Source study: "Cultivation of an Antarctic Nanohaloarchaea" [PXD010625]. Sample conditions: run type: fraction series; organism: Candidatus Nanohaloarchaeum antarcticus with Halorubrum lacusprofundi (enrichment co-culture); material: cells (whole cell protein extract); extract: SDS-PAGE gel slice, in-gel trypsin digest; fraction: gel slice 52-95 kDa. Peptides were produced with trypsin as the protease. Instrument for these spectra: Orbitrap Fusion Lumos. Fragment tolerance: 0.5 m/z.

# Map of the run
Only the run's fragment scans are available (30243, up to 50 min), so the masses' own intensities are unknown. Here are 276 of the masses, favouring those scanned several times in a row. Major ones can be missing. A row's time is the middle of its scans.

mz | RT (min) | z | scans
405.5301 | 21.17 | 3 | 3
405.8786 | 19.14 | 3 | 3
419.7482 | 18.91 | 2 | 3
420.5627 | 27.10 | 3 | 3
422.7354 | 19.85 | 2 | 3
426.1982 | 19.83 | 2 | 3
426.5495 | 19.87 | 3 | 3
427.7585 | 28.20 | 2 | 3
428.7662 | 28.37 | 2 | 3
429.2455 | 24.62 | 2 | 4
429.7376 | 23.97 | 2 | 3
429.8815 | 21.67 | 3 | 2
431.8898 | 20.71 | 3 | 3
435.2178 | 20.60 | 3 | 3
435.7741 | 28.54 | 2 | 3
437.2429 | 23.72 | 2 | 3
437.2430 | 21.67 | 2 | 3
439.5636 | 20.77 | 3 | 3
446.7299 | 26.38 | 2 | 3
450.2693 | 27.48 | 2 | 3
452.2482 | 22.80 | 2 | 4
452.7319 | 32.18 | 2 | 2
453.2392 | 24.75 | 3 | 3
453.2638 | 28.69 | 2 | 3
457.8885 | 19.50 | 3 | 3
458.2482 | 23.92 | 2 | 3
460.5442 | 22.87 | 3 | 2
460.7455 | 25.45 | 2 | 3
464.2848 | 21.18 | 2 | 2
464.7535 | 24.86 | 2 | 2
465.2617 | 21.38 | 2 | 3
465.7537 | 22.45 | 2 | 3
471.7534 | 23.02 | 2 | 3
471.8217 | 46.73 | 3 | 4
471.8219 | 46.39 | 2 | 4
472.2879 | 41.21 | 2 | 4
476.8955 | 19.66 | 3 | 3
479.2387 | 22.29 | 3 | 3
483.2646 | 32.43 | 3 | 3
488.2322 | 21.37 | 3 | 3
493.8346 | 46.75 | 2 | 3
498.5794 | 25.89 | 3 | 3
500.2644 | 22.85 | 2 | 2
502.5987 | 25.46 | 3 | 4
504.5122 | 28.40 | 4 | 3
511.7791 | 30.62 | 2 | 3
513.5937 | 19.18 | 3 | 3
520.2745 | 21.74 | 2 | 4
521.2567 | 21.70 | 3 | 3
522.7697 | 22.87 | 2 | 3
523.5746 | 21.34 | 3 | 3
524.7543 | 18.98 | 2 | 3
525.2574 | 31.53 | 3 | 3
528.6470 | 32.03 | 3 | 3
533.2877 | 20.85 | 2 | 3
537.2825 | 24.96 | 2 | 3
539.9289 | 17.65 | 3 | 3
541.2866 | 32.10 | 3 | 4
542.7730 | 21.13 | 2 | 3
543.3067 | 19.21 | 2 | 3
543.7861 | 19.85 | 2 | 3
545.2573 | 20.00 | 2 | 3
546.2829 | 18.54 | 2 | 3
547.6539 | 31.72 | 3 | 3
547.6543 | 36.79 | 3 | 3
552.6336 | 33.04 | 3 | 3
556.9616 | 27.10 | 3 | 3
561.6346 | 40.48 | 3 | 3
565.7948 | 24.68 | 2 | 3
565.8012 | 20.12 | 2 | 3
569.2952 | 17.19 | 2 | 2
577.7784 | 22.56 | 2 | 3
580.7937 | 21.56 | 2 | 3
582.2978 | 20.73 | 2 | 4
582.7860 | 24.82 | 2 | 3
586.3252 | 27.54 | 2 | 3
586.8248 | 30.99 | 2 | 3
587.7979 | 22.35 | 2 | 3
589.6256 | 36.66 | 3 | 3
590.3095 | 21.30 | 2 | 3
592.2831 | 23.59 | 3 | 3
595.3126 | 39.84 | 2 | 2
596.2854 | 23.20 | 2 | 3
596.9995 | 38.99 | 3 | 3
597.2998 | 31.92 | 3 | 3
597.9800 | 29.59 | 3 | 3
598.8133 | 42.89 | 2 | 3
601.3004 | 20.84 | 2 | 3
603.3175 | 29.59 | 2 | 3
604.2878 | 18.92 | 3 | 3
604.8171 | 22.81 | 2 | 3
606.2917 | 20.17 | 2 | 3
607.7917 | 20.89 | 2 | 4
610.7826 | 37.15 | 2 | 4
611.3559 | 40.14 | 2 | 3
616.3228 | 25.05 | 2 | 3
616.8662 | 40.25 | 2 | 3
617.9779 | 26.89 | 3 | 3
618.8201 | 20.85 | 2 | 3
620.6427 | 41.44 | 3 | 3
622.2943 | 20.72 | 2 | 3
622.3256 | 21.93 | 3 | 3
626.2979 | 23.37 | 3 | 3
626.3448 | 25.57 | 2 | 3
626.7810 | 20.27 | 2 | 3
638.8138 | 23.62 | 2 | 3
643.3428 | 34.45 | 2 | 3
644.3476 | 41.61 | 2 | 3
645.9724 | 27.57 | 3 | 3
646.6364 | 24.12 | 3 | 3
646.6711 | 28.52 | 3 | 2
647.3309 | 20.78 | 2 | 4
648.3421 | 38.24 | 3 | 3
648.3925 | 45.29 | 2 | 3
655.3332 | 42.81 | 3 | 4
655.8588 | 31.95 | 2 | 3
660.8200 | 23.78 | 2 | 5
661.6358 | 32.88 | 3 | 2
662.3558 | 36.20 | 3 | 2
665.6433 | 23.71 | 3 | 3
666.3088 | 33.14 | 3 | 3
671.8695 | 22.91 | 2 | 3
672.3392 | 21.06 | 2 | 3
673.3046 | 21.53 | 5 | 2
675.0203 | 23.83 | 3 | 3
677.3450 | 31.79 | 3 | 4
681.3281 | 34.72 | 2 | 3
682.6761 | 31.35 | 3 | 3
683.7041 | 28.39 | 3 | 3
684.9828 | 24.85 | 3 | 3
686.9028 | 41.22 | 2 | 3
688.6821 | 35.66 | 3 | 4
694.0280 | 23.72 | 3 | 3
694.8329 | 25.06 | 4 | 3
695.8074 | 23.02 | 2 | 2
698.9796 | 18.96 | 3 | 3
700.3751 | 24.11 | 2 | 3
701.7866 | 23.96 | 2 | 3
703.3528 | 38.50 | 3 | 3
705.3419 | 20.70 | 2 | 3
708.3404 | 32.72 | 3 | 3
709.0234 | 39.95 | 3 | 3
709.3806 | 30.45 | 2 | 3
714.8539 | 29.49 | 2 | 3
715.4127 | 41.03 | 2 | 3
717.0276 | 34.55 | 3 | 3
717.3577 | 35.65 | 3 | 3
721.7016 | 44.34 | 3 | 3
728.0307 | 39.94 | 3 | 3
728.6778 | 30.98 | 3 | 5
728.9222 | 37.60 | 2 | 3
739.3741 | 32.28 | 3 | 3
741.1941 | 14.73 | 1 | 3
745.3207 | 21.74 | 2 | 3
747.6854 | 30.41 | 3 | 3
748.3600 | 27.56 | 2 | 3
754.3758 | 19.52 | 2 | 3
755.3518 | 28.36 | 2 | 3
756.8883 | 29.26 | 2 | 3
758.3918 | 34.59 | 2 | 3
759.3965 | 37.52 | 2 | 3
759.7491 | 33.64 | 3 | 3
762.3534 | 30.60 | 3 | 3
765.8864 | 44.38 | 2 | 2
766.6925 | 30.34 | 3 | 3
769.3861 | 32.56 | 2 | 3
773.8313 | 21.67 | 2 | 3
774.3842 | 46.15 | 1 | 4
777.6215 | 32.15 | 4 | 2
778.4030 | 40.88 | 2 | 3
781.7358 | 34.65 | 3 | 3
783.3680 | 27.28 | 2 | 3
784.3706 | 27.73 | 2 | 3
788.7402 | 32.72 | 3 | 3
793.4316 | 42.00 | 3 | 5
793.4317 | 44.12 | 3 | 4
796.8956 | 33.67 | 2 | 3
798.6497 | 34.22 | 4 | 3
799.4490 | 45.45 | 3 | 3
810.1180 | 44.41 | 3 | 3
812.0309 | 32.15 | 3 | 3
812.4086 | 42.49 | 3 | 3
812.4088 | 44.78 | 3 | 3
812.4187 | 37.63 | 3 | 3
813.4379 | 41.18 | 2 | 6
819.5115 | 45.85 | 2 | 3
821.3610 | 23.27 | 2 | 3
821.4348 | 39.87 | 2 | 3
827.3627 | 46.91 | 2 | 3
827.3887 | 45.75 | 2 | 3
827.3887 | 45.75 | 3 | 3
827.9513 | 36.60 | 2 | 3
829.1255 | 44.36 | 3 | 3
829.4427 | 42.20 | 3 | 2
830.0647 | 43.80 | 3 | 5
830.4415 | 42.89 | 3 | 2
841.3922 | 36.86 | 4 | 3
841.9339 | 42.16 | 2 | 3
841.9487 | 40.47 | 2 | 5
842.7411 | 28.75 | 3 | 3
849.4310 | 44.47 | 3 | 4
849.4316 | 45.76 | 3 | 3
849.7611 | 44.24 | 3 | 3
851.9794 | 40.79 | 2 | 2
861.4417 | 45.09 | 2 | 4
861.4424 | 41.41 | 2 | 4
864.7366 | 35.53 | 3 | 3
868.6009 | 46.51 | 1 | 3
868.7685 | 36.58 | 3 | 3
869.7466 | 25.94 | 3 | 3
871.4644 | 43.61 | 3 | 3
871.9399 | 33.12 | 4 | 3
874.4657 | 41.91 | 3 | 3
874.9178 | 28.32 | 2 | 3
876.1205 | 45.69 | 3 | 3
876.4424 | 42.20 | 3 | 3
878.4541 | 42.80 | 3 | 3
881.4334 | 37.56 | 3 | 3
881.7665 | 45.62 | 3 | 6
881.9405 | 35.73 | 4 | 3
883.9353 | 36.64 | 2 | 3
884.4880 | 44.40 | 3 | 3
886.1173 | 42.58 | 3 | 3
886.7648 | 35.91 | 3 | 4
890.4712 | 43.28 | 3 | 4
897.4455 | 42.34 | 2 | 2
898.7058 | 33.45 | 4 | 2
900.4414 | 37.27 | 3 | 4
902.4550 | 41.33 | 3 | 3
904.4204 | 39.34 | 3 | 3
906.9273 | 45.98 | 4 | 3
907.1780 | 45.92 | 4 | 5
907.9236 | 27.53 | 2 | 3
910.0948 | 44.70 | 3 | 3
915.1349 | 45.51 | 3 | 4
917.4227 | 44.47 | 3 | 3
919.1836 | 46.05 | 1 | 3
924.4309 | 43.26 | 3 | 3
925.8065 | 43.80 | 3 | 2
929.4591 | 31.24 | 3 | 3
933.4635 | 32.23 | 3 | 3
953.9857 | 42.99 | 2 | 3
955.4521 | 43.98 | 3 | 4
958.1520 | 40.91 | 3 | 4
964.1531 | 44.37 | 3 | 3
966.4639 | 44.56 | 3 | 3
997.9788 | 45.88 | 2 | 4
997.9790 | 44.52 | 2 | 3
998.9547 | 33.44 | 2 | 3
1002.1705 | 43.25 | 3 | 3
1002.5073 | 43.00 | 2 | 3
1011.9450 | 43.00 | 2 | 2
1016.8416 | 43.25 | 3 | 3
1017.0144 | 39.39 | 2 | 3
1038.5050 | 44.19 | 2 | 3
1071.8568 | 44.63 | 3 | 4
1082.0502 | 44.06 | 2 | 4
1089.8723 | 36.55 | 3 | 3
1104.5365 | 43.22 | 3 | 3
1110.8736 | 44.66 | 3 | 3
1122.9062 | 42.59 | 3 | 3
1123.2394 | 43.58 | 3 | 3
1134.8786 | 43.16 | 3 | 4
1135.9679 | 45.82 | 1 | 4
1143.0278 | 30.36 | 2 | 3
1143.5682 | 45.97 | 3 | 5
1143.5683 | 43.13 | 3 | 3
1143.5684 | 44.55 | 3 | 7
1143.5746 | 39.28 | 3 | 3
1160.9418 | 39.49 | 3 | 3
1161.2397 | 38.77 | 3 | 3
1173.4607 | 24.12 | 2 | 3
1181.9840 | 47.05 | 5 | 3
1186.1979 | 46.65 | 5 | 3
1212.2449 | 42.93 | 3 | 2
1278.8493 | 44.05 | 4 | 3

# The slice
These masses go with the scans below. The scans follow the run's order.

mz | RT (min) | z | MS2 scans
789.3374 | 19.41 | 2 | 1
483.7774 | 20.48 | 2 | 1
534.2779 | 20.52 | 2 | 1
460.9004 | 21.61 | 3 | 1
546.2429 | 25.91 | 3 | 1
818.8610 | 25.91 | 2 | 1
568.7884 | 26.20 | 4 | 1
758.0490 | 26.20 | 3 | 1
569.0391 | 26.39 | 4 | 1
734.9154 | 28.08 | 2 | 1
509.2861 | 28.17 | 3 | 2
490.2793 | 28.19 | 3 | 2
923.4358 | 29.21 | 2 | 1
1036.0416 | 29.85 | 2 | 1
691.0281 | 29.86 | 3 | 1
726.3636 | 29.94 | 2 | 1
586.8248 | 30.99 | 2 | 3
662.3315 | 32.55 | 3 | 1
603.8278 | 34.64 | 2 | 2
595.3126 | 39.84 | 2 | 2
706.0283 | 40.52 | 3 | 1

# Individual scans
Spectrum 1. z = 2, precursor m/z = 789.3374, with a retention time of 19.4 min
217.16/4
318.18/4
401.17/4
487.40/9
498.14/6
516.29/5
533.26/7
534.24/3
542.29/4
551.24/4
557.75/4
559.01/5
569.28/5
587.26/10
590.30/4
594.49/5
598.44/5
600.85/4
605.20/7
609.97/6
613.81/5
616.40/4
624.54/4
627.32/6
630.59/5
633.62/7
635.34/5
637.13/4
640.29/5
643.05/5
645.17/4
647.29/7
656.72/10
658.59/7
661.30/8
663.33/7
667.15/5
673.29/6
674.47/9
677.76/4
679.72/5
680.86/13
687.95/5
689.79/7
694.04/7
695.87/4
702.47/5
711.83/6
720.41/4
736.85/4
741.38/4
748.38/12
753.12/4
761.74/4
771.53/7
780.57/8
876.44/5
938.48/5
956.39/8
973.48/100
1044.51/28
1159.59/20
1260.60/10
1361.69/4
Sequence: unassigned

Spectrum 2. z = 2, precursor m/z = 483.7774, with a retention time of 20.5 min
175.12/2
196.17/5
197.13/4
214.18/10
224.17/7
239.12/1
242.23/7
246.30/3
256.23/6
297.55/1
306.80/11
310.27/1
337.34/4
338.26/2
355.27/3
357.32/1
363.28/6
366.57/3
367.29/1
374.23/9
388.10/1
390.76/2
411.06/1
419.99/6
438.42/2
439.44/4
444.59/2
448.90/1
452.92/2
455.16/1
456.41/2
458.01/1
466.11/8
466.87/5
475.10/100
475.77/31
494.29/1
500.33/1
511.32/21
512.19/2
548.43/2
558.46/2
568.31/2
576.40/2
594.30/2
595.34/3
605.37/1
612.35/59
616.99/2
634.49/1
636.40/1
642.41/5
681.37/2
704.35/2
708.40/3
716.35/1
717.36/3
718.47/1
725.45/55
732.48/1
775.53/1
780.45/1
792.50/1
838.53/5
Sequence: QLITHQAR
Estimated confidence: secure
Matched peaks:
  175.12 y(1)
  246.30 y(2)
  374.23 y(3)
  511.32 y(4)
  256.23 y(4)(2+)
  612.35 y(5)
  306.80 y(5)(2+)
  725.45 y(6)
  363.28 y(6)(2+)
  838.53 y(7)
  419.99 y(7)(2+)
  242.23 b(2)
  355.27 b(3)
  595.34 y(5)-17
  708.40 y(6)-17
  224.17 b(2)-18
  337.34 b(3)-18
  439.44 b(4)-17
  576.40 b(5)-17
  214.18 a(2)
  475.10 p-18(2+)
  512.19 y(4) M+1

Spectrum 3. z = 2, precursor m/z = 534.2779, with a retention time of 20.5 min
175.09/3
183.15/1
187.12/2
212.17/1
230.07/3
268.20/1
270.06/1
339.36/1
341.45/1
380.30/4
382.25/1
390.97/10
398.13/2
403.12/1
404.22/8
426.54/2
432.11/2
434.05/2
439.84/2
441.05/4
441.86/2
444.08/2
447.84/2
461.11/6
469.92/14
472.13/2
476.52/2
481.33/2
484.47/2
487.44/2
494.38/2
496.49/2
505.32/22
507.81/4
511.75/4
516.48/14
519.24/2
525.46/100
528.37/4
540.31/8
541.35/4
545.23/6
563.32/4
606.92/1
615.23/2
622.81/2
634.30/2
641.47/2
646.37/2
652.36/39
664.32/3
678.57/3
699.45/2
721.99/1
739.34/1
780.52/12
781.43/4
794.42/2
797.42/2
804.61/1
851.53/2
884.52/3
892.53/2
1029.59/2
Sequence: EGTKFTGTAR
Estimated confidence: secure
Matched peaks:
  175.09 y(1)
  404.22 y(4)
  505.32 y(5)
  652.36 y(6)
  780.52 y(7)
  390.97 y(7)(2+)
  469.92 y(9)(2+)
  563.32 b(5)
  664.32 b(6)
  634.30 y(6)-18
  398.13 b(4)-18
  545.23 b(5)-18
  525.46 p-18(2+)
  781.43 y(7) M+1

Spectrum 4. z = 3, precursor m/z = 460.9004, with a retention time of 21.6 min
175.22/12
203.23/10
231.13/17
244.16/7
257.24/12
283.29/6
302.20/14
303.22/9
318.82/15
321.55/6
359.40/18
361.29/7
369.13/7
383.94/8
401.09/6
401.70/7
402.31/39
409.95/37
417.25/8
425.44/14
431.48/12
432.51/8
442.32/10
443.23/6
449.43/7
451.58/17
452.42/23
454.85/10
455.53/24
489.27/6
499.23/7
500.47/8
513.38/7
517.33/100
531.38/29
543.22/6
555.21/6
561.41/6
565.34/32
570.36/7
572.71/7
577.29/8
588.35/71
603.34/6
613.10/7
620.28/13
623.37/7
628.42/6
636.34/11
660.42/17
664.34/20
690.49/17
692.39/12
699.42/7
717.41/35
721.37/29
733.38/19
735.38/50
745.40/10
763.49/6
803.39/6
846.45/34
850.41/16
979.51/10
Sequence: SRSEGFGEEVKR
Estimated confidence: secure
Matched peaks:
  175.22 y(1)
  402.31 y(3)
  531.38 y(4)
  660.42 y(5)
  717.41 y(6)
  359.40 y(6)(2+)
  244.16 b(2)
  517.33 b(5)
  664.34 b(6)
  721.37 b(7)
  361.29 b(7)(2+)
  850.41 b(8)
  979.51 b(9)
  513.38 y(4)-18
  699.42 y(6)-18
  452.42 y(8)-18(2+)
  442.32 b(4)-18
  499.23 b(5)-18
  489.27 a(5)
  303.22 y(2) or a(3)

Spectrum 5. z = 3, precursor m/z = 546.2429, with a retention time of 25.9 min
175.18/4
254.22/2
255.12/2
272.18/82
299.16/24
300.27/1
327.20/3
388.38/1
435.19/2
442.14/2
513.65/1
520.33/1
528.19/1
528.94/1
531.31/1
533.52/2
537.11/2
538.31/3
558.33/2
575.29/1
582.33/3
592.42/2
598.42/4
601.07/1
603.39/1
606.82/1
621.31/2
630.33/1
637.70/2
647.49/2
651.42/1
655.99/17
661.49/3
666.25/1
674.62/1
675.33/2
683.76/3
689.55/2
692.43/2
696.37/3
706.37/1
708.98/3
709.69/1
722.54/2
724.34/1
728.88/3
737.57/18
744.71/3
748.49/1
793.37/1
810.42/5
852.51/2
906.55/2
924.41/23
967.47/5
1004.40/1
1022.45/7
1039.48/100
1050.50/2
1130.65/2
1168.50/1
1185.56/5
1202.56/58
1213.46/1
Sequence: YYDNNNFYRDPR
Estimated confidence: secure
Matched peaks:
  175.18 y(1)
  272.18 y(2)
  967.47 y(7)
  598.42 y(9)(2+)
  655.99 y(10)(2+)
  737.57 y(11)(2+)
  327.20 b(2)
  254.22 y(2)-18
  538.31 b(4)-18
  299.16 a(2)

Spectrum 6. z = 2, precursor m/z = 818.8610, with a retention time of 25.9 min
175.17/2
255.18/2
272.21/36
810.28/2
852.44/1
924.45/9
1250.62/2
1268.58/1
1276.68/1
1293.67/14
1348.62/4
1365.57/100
Sequence: YYDNNNFYRDPR
Estimated confidence: probable
Matched peaks:
  175.17 y(1)
  272.21 y(2)
  1250.62 b(9)
  1365.57 b(10)
  255.18 y(2)-17
  1293.67 y(10)-17
  1348.62 b(10)-17

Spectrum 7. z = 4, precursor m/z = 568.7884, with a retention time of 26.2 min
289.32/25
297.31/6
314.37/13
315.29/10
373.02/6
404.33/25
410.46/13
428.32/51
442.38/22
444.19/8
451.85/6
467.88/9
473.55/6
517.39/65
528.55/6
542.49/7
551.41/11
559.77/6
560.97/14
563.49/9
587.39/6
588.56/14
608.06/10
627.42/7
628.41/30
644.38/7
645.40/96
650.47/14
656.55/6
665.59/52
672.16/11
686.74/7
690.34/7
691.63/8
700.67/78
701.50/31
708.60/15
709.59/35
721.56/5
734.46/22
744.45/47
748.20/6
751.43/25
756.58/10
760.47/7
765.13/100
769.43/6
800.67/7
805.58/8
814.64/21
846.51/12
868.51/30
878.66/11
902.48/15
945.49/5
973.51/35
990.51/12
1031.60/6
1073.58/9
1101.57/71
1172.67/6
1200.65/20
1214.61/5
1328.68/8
Sequence: ADKIPEDSRYPGAQVQIDNR
Estimated confidence: secure
Matched peaks:
  289.32 y(2)
  404.33 y(3)
  517.39 y(4)
  645.40 y(5)
  744.45 y(6)
  373.02 y(6)(2+)
  734.46 y(19)(3+)
  428.32 b(4)
  769.43 b(7)
  588.56 b(10)(2+)
  665.59 b(12)(2+)
  444.19 b(12)(3+)
  467.88 b(13)(3+)
  765.13 b(14)(2+)
  814.64 b(15)(2+)
  878.66 b(16)(2+)
  627.42 y(5)-18
  297.31 b(3)-18
  751.43 b(7)-18
  805.58 b(15)-18(2+)

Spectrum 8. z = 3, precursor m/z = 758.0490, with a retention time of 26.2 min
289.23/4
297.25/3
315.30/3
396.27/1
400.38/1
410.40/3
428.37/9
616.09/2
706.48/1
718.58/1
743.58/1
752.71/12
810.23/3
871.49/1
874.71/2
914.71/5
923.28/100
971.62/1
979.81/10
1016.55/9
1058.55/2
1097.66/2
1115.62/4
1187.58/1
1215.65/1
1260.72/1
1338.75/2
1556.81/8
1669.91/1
Sequence: ADKIPEDSRYPGAQVQIDNR
Estimated confidence: probable
Matched peaks:
  289.23 y(2)
  1097.66 y(10)
  1260.72 y(11)
  752.71 y(13)(2+)
  810.23 y(14)(2+)
  874.71 y(15)(2+)
  923.28 y(16)(2+)
  979.81 y(17)(2+)
  315.30 b(3)
  428.37 b(4)
  297.25 b(3)-18
  410.40 b(4)-18

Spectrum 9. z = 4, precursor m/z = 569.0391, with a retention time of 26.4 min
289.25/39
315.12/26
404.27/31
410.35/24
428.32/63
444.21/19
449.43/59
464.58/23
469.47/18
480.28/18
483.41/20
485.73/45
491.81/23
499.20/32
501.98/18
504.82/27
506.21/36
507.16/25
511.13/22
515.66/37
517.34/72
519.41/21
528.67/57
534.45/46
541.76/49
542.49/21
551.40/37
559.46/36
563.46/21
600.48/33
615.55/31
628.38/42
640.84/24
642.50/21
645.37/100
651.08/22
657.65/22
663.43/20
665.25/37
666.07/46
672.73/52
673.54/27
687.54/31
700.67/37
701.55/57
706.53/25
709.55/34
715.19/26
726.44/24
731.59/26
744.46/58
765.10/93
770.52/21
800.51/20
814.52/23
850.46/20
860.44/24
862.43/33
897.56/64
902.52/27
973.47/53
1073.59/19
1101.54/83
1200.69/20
Sequence: ADKIPEDSRYPGAQVQIDNR picked at isotope +1
Estimated confidence: secure
Matched peaks:
  289.25 y(2)
  404.27 y(3)
  517.34 y(4)
  645.37 y(5)
  744.46 y(6)
  1101.54 y(19)(2+)
  315.12 b(3)
  428.32 b(4)
  665.25 b(12)(2+)
  444.21 b(12)(3+)
  765.10 b(14)(2+)
  814.52 b(15)(2+)
  726.44 y(6)-18
  410.35 b(4)-18

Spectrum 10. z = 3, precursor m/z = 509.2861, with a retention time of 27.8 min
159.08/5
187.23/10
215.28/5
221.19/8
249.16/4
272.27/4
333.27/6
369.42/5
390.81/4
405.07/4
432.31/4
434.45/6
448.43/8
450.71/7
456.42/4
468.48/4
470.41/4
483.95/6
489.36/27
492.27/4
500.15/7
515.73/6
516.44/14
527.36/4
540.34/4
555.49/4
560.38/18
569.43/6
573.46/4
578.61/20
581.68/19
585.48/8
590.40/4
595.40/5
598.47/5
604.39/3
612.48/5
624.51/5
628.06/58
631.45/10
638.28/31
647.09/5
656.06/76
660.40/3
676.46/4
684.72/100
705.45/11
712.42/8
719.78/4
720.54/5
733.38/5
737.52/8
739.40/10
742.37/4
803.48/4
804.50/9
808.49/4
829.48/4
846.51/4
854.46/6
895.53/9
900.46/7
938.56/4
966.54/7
Sequence: SALVRVPD[+57.0215]AAGVSAR
Estimated confidence: favoured
Matched peaks:
  333.27 y(3)
  432.31 y(4)
  489.36 y(5)
  560.38 y(6)
  631.45 y(7)
  803.48 y(8)
  900.46 y(9)
  578.61 y(11)(2+)
  628.06 y(12)(2+)
  684.72 y(13)(2+)
  159.08 b(2)
  272.27 b(3)
  527.36 b(5)
  895.53 b(8)
  448.43 b(8)(2+)
  966.54 b(9)
  483.95 b(9)(2+)
  705.45 b(7)-18

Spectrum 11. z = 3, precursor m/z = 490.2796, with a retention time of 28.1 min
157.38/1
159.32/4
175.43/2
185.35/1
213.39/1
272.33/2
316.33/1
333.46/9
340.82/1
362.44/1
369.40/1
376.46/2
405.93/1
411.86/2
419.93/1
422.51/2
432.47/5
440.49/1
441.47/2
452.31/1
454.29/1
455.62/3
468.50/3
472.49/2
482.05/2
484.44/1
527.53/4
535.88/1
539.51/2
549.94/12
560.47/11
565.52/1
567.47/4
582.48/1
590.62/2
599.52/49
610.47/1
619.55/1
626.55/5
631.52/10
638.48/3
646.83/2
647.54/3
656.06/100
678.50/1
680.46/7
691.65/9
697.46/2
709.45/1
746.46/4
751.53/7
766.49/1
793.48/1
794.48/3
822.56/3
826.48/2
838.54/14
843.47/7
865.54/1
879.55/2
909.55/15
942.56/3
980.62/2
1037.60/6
Sequence: SALVRVPDAAGVSAR
Estimated confidence: secure
Matched peaks:
  333.46 y(3)
  432.47 y(4)
  560.47 y(6)
  631.52 y(7)
  746.46 y(8)
  843.47 y(9)
  422.51 y(9)(2+)
  942.56 y(10)
  549.94 y(11)(2+)
  599.52 y(12)(2+)
  656.06 y(13)(2+)
  691.65 y(14)(2+)
  159.32 b(2)
  272.33 b(3)
  527.53 b(5)
  626.55 b(6)
  838.54 b(8)
  909.55 b(9)
  980.62 b(10)
  1037.60 b(11)
  590.62 y(12)-18(2+)

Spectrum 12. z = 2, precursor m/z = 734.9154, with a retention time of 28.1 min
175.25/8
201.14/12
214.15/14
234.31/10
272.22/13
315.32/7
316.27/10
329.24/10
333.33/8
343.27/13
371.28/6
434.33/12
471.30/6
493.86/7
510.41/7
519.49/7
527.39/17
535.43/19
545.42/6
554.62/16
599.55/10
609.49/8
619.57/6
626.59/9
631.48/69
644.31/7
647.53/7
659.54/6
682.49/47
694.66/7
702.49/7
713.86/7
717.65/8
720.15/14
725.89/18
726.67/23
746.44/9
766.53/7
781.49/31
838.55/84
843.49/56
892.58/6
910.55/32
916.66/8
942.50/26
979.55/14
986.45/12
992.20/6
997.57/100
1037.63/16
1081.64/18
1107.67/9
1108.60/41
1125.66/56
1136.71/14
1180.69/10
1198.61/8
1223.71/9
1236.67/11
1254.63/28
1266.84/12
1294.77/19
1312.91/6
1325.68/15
Same neutral mass as scan 11, in a different charge state and at about the same time. Shared peaks include scan 11's b(8), b(11), y(3), y(7), y(8), y(9), y(10) and y(12)(2+).
Sequence: SALVRVPDAAGVSAR
Estimated confidence: secure
Matched peaks:
  175.25 y(1)
  333.33 y(3)
  631.48 y(7)
  746.44 y(8)
  843.49 y(9)
  942.50 y(10)
  599.55 y(12)(2+)
  272.22 b(3)
  371.28 b(4)
  527.39 b(5)
  626.59 b(6)
  838.55 b(8)
  1037.63 b(11)
  519.49 b(11)(2+)
  1136.71 b(12)
  1223.71 b(13)
  1294.77 b(14)
  315.32 y(3)-18
  471.30 y(5)-18
  1081.64 y(11)-17
  1180.69 y(12)-17
  682.49 y(14)-18(2+)
  510.41 b(5)-17
  609.49 b(6)-17
  892.58 b(9)-17
  343.27 a(4)
  316.27 y(7)(2+) or y(3)-17
  725.89 p-18(2+)

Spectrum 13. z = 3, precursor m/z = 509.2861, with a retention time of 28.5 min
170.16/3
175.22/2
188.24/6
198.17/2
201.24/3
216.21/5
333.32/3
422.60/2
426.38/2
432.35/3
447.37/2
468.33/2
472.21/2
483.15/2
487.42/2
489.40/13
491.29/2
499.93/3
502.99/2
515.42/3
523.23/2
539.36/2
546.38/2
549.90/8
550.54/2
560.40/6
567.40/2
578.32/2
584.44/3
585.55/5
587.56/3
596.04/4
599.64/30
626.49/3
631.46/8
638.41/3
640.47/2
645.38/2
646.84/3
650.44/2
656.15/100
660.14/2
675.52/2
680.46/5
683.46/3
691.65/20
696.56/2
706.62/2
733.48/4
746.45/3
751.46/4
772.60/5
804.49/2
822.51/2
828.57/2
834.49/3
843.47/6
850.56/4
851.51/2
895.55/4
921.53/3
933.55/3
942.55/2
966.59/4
Against scan 11, this peptide measures about 57.02 Da heavier. The peaks in common include that scan's y(7), y(8), y(9), y(10), y(11)(2+), y(12)(2+), y(13)(2+) and y(14)(2+). Shifted by that mass: that scan's b(2) to 216.21, b(5) to 584.44, b(6) to 683.46, b(8) to 895.55, b(9) to 966.59.
Sequence: [+57.0215]-SALVRVPDAAGVSAR
Estimated confidence: probable
Matched peaks:
  175.22 y(1)
  333.32 y(3)
  432.35 y(4)
  489.40 y(5)
  560.40 y(6)
  631.46 y(7)
  746.45 y(8)
  843.47 y(9)
  942.55 y(10)
  549.90 y(11)(2+)
  599.64 y(12)(2+)
  656.15 y(13)(2+)
  691.65 y(14)(2+)
  216.21 b(2)
  584.44 b(5)
  683.46 b(6)
  895.55 b(8)
  966.59 b(9)
  198.17 b(2)-18
  567.40 b(5)-17
  188.24 a(2)

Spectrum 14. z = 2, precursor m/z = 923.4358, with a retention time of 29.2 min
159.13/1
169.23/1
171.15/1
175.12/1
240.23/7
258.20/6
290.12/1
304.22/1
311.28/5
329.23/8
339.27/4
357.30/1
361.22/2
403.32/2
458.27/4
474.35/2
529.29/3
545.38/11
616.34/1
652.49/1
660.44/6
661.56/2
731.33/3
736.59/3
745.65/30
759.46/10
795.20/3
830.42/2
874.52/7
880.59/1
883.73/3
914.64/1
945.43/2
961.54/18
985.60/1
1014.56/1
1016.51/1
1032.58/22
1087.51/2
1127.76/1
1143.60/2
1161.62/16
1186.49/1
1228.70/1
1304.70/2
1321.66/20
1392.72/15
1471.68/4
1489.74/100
Sequence: IGSVPAC[+57.0215]EASDVDAAVER
Estimated confidence: secure
Matched peaks:
  304.22 y(2)
  403.32 y(3)
  474.35 y(4)
  545.38 y(5)
  660.44 y(6)
  759.46 y(7)
  874.52 y(8)
  961.54 y(9)
  1032.58 y(10)
  1161.62 y(11)
  1321.66 y(12)
  1392.72 y(13)
  1489.74 y(14)
  745.65 y(14)(2+)
  795.20 y(15)(2+)
  171.15 b(2)
  258.20 b(3)
  357.30 b(4)
  1087.51 b(11)
  1014.56 y(10)-18
  1143.60 y(11)-18
  1471.68 y(14)-18
  736.59 y(14)-18(2+)
  240.23 b(3)-18
  339.27 b(4)-18
  329.23 a(4)

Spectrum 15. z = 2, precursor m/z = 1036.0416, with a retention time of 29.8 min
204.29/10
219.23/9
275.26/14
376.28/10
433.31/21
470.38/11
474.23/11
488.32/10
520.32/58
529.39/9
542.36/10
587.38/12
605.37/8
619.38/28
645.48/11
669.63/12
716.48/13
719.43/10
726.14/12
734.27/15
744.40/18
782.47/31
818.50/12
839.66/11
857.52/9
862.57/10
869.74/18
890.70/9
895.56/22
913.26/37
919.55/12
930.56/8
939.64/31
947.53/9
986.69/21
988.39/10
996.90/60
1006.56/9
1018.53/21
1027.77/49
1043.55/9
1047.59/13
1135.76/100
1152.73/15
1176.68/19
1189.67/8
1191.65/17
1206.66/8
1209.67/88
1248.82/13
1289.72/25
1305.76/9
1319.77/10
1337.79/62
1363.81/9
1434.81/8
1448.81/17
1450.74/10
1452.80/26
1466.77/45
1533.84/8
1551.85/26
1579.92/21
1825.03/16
Sequence: VFSGTLEKGQELYVSGTAGK
Estimated confidence: secure
Matched peaks:
  204.29 y(2)
  275.26 y(3)
  376.28 y(4)
  433.31 y(5)
  520.32 y(6)
  619.38 y(7)
  782.47 y(8)
  895.56 y(9)
  1152.73 y(11)
  1209.67 y(12)
  1337.79 y(13)
  669.63 y(13)(2+)
  1466.77 y(14)
  1579.92 y(15)
  869.74 y(17)(2+)
  1825.03 y(18)
  913.26 y(18)(2+)
  986.69 y(19)(2+)
  605.37 b(6)
  862.57 b(8)
  919.55 b(9)
  1047.59 b(10)
  1176.68 b(11)
  1289.72 b(12)
  645.48 b(12)(2+)
  1452.80 b(13)
  1551.85 b(14)
  1006.56 y(10)-18
  1191.65 y(12)-18
  1319.77 y(13)-18
  1448.81 y(14)-18
  474.23 b(5)-18
  587.38 b(6)-18
  716.48 b(7)-18
  1434.81 b(13)-18
  1533.84 b(14)-18
  219.23 a(2)
  734.27 y(14)(2+) or b(7)

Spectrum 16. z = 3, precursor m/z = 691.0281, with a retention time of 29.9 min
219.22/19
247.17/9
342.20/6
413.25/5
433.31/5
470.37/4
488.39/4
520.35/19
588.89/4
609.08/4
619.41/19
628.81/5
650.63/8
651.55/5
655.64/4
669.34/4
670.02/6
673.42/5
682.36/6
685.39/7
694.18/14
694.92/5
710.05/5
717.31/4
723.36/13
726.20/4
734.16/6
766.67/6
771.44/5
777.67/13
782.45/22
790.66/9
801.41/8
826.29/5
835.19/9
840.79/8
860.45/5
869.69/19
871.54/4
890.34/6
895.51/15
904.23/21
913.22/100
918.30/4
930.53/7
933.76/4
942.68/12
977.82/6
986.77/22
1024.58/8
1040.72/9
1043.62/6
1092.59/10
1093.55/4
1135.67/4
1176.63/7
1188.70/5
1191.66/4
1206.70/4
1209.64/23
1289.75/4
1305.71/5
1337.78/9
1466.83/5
The same neutral mass as scan 15, in a different charge state and at about the same time. Recurring here: that scan's y(9), y(12), y(13), y(13)(2+), y(14), y(17)(2+), y(18)(2+) and y(19)(2+).
Sequence: VFSGTLEKGQELYVSGTAGK
Estimated confidence: secure
Matched peaks:
  433.31 y(5)
  520.35 y(6)
  619.41 y(7)
  782.45 y(8)
  895.51 y(9)
  1024.58 y(10)
  1209.64 y(12)
  1337.78 y(13)
  669.34 y(13)(2+)
  1466.83 y(14)
  734.16 y(14)(2+)
  790.66 y(15)(2+)
  869.69 y(17)(2+)
  913.22 y(18)(2+)
  986.77 y(19)(2+)
  247.17 b(2)
  1176.63 b(11)
  588.89 b(11)(2+)
  1289.75 b(12)
  1191.66 y(12)-18
  860.45 y(17)-18(2+)
  904.23 y(18)-18(2+)
  219.22 a(2)

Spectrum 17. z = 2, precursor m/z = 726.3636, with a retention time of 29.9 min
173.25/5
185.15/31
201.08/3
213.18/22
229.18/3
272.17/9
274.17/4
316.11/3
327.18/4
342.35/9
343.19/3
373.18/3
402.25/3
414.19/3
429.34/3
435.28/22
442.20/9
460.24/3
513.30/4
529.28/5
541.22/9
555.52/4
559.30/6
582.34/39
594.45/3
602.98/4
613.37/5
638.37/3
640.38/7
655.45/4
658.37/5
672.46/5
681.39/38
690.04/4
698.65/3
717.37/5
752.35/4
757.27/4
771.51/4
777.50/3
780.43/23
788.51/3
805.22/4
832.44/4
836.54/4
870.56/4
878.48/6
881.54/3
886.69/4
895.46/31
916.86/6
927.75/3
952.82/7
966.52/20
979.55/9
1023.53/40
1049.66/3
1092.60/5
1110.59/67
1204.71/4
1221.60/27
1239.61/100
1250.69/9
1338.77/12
Sequence: IVESGADVVFC[+57.0215]QK
Estimated confidence: secure
Matched peaks:
  435.28 y(3)
  582.34 y(4)
  681.39 y(5)
  780.43 y(6)
  895.46 y(7)
  966.52 y(8)
  1023.53 y(9)
  1110.59 y(10)
  1239.61 y(11)
  1338.77 y(12)
  213.18 b(2)
  342.35 b(3)
  429.34 b(4)
  672.46 b(7)
  771.51 b(8)
  870.56 b(9)
  878.48 y(7)-17
  1092.60 y(10)-18
  1221.60 y(11)-18
  185.15 a(2)
  717.37 p-18(2+)

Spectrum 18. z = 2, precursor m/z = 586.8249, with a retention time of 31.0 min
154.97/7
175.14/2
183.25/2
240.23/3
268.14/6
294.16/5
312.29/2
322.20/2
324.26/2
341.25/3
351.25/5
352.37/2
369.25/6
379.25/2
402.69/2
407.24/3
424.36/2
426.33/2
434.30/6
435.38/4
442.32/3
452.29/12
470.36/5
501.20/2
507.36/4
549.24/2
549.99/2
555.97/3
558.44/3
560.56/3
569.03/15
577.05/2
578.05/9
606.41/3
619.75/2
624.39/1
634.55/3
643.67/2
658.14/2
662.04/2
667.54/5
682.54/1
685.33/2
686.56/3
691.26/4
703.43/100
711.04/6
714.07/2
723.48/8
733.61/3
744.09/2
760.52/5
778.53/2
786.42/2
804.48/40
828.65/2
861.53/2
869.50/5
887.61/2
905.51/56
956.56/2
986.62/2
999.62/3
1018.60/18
Sequence: GPLTTPVGAGFR
Estimated confidence: secure
Matched peaks:
  175.14 y(1)
  322.20 y(2)
  379.25 y(3)
  507.36 y(5)
  606.41 y(6)
  703.43 y(7)
  804.48 y(8)
  905.51 y(9)
  1018.60 y(10)
  558.44 y(11)(2+)
  154.97 b(2)
  268.14 b(3)
  369.25 b(4)
  470.36 b(5)
  723.48 b(8)
  786.42 y(8)-18
  351.25 b(4)-18
  452.29 b(5)-18
  240.23 a(3)
  341.25 a(4)
  442.32 a(5)
  578.05 p-18(2+)

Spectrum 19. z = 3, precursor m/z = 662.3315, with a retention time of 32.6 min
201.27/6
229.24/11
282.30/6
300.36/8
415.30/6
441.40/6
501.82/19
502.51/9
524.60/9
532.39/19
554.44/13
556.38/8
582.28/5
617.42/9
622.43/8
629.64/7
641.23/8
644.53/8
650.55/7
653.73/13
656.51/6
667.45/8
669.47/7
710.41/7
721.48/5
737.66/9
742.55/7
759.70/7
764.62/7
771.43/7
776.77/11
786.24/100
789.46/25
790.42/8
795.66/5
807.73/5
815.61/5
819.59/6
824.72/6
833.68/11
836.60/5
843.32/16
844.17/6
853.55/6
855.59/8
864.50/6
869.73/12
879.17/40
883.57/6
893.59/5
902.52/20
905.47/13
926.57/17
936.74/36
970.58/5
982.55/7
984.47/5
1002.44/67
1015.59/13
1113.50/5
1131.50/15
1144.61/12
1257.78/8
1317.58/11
Sequence: LDADPSELEILGDGRQEK
Estimated confidence: secure
Matched peaks:
  617.42 y(5)
  789.46 y(7)
  902.52 y(8)
  1015.59 y(9)
  1144.61 y(10)
  1257.78 y(11)
  629.64 y(11)(2+)
  737.66 y(13)(2+)
  786.24 y(14)(2+)
  524.60 y(14)(3+)
  843.32 y(15)(2+)
  879.17 y(16)(2+)
  936.74 y(17)(2+)
  229.24 b(2)
  415.30 b(4)
  970.58 b(9)
  855.59 b(16)(2+)
  771.43 y(7)-18
  710.41 b(7)-18
  201.27 a(2)
  790.42 y(7) M+1

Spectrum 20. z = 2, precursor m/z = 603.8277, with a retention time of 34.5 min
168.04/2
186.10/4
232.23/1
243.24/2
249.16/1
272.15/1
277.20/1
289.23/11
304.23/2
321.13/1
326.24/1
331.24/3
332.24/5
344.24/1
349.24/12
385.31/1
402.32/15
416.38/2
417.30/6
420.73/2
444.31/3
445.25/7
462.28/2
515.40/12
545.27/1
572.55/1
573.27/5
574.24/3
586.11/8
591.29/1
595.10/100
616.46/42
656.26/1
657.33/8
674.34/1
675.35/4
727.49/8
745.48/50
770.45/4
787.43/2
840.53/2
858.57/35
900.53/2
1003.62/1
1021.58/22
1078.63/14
Sequence: QGYLETIIGGR
Estimated confidence: secure
Matched peaks:
  232.23 y(2)
  289.23 y(3)
  402.32 y(4)
  515.40 y(5)
  616.46 y(6)
  745.48 y(7)
  858.57 y(8)
  1021.58 y(9)
  1078.63 y(10)
  186.10 b(2)
  349.24 b(3)
  591.29 b(5)
  727.49 y(7)-18
  168.04 b(2)-18
  331.24 b(3)-18
  332.24 b(3)-17
  444.31 b(4)-18
  445.25 b(4)-17
  573.27 b(5)-18
  674.34 b(6)-18
  675.35 b(6)-17
  787.43 b(7)-18
  900.53 b(8)-18
  595.10 p-18(2+)

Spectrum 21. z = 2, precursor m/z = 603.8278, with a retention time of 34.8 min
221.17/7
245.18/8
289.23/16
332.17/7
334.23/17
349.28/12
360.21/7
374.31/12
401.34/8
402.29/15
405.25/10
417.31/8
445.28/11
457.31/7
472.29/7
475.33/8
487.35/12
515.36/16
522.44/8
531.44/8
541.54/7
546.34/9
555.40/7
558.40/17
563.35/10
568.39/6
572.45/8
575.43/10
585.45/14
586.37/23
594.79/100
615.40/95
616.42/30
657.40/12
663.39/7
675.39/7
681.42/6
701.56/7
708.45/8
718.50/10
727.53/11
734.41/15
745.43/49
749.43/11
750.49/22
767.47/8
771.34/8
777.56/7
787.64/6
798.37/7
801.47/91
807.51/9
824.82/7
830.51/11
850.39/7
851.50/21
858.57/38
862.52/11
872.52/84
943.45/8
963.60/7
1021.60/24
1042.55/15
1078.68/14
Same precursor as scan 20 and at about the same time. Recurring here: scan 20's y(3), y(4), y(5), y(6), y(7), y(8), y(9) and y(10).
Sequence: QGYLETIIGGR
Estimated confidence: secure
Matched peaks:
  289.23 y(3)
  402.29 y(4)
  515.36 y(5)
  616.42 y(6)
  745.43 y(7)
  858.57 y(8)
  1021.60 y(9)
  1078.68 y(10)
  349.28 b(3)
  332.17 b(3)-17
  445.28 b(4)-17
  675.39 b(6)-17
  563.35 a(5)
  594.79 p-18(2+)

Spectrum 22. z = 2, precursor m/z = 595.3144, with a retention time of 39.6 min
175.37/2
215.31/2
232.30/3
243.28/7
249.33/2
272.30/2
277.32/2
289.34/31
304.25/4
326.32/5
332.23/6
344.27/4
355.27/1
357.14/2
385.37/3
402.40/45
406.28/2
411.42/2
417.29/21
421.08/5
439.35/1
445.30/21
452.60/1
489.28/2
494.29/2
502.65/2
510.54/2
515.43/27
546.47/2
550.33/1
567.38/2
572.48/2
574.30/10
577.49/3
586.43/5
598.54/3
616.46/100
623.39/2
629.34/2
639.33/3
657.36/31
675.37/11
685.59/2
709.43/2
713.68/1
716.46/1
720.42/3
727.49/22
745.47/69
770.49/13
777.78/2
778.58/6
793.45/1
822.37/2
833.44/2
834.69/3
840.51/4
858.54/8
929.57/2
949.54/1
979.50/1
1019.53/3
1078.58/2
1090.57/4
Compared with scan 20, this peptide measures about 17.03 Da lighter. Shared peaks include that scan's y(2), y(3), y(4), y(5), y(6), y(7) and y(8). Moved by the same mass: scan 20's b(3) to 332.23, b(5) to 574.30.
Sequence: [-17.0265]-QGYLETIIGGR
Estimated confidence: secure
Matched peaks:
  232.30 y(2)
  289.34 y(3)
  402.40 y(4)
  515.43 y(5)
  616.46 y(6)
  745.47 y(7)
  858.54 y(8)
  332.23 b(3)
  445.30 b(4)
  574.30 b(5)
  675.37 b(6)
  385.37 y(4)-17
  598.54 y(6)-18
  727.49 y(7)-18
  840.51 y(8)-18
  657.36 b(6)-18
  770.49 b(7)-18
  304.25 a(3)
  417.29 a(4)
  586.43 p-18(2+)

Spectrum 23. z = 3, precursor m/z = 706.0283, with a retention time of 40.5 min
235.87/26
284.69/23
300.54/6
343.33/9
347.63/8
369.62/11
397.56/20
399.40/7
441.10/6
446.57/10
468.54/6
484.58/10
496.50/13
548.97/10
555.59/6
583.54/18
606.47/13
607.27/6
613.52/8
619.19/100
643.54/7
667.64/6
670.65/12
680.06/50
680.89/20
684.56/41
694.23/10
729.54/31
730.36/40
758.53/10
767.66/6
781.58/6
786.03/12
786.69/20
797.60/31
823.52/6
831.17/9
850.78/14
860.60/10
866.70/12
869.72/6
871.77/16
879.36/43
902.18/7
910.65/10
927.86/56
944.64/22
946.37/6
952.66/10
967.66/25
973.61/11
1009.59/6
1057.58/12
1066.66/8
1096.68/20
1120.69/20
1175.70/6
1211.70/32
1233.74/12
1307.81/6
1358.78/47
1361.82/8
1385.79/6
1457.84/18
Sequence: EFPGEVVFDEGLITHVTAR
Estimated confidence: secure
Matched peaks:
  583.54 y(5)
  684.56 y(6)
  797.60 y(7)
  399.40 y(7)(2+)
  910.65 y(8)
  967.66 y(9)
  484.58 y(9)(2+)
  1096.68 y(10)
  548.97 y(10)(2+)
  1211.70 y(11)
  606.47 y(11)(2+)
  1358.78 y(12)
  680.06 y(12)(2+)
  1457.84 y(13)
  729.54 y(13)(2+)
  767.66 b(14)(2+)
  758.53 b(7) or b(14)-18(2+)

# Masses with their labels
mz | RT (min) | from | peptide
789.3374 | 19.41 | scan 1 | unassigned
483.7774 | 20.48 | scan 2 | QLITHQAR
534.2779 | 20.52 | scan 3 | EGTKFTGTAR
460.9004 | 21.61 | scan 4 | SRSEGFGEEVKR
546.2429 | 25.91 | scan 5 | YYDNNNFYRDPR
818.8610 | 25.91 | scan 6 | YYDNNNFYRDPR
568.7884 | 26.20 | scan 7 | ADKIPEDSRYPGAQVQIDNR
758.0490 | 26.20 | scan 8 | ADKIPEDSRYPGAQVQIDNR
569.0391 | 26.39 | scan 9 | ADKIPEDSRYPGAQVQIDNR picked at isotope +1
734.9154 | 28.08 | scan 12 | SALVRVPDAAGVSAR
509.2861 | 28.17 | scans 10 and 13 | [+57.0215]-SALVRVPDAAGVSAR
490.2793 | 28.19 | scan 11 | SALVRVPDAAGVSAR
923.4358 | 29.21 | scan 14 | IGSVPAC[+57.0215]EASDVDAAVER
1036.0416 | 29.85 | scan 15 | VFSGTLEKGQELYVSGTAGK
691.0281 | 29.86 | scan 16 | VFSGTLEKGQELYVSGTAGK
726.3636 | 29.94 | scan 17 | IVESGADVVFC[+57.0215]QK
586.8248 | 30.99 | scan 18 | GPLTTPVGAGFR
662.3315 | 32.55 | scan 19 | LDADPSELEILGDGRQEK
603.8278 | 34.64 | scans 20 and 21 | QGYLETIIGGR
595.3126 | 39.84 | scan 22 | [-17.0265]-QGYLETIIGGR
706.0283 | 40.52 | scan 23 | EFPGEVVFDEGLITHVTAR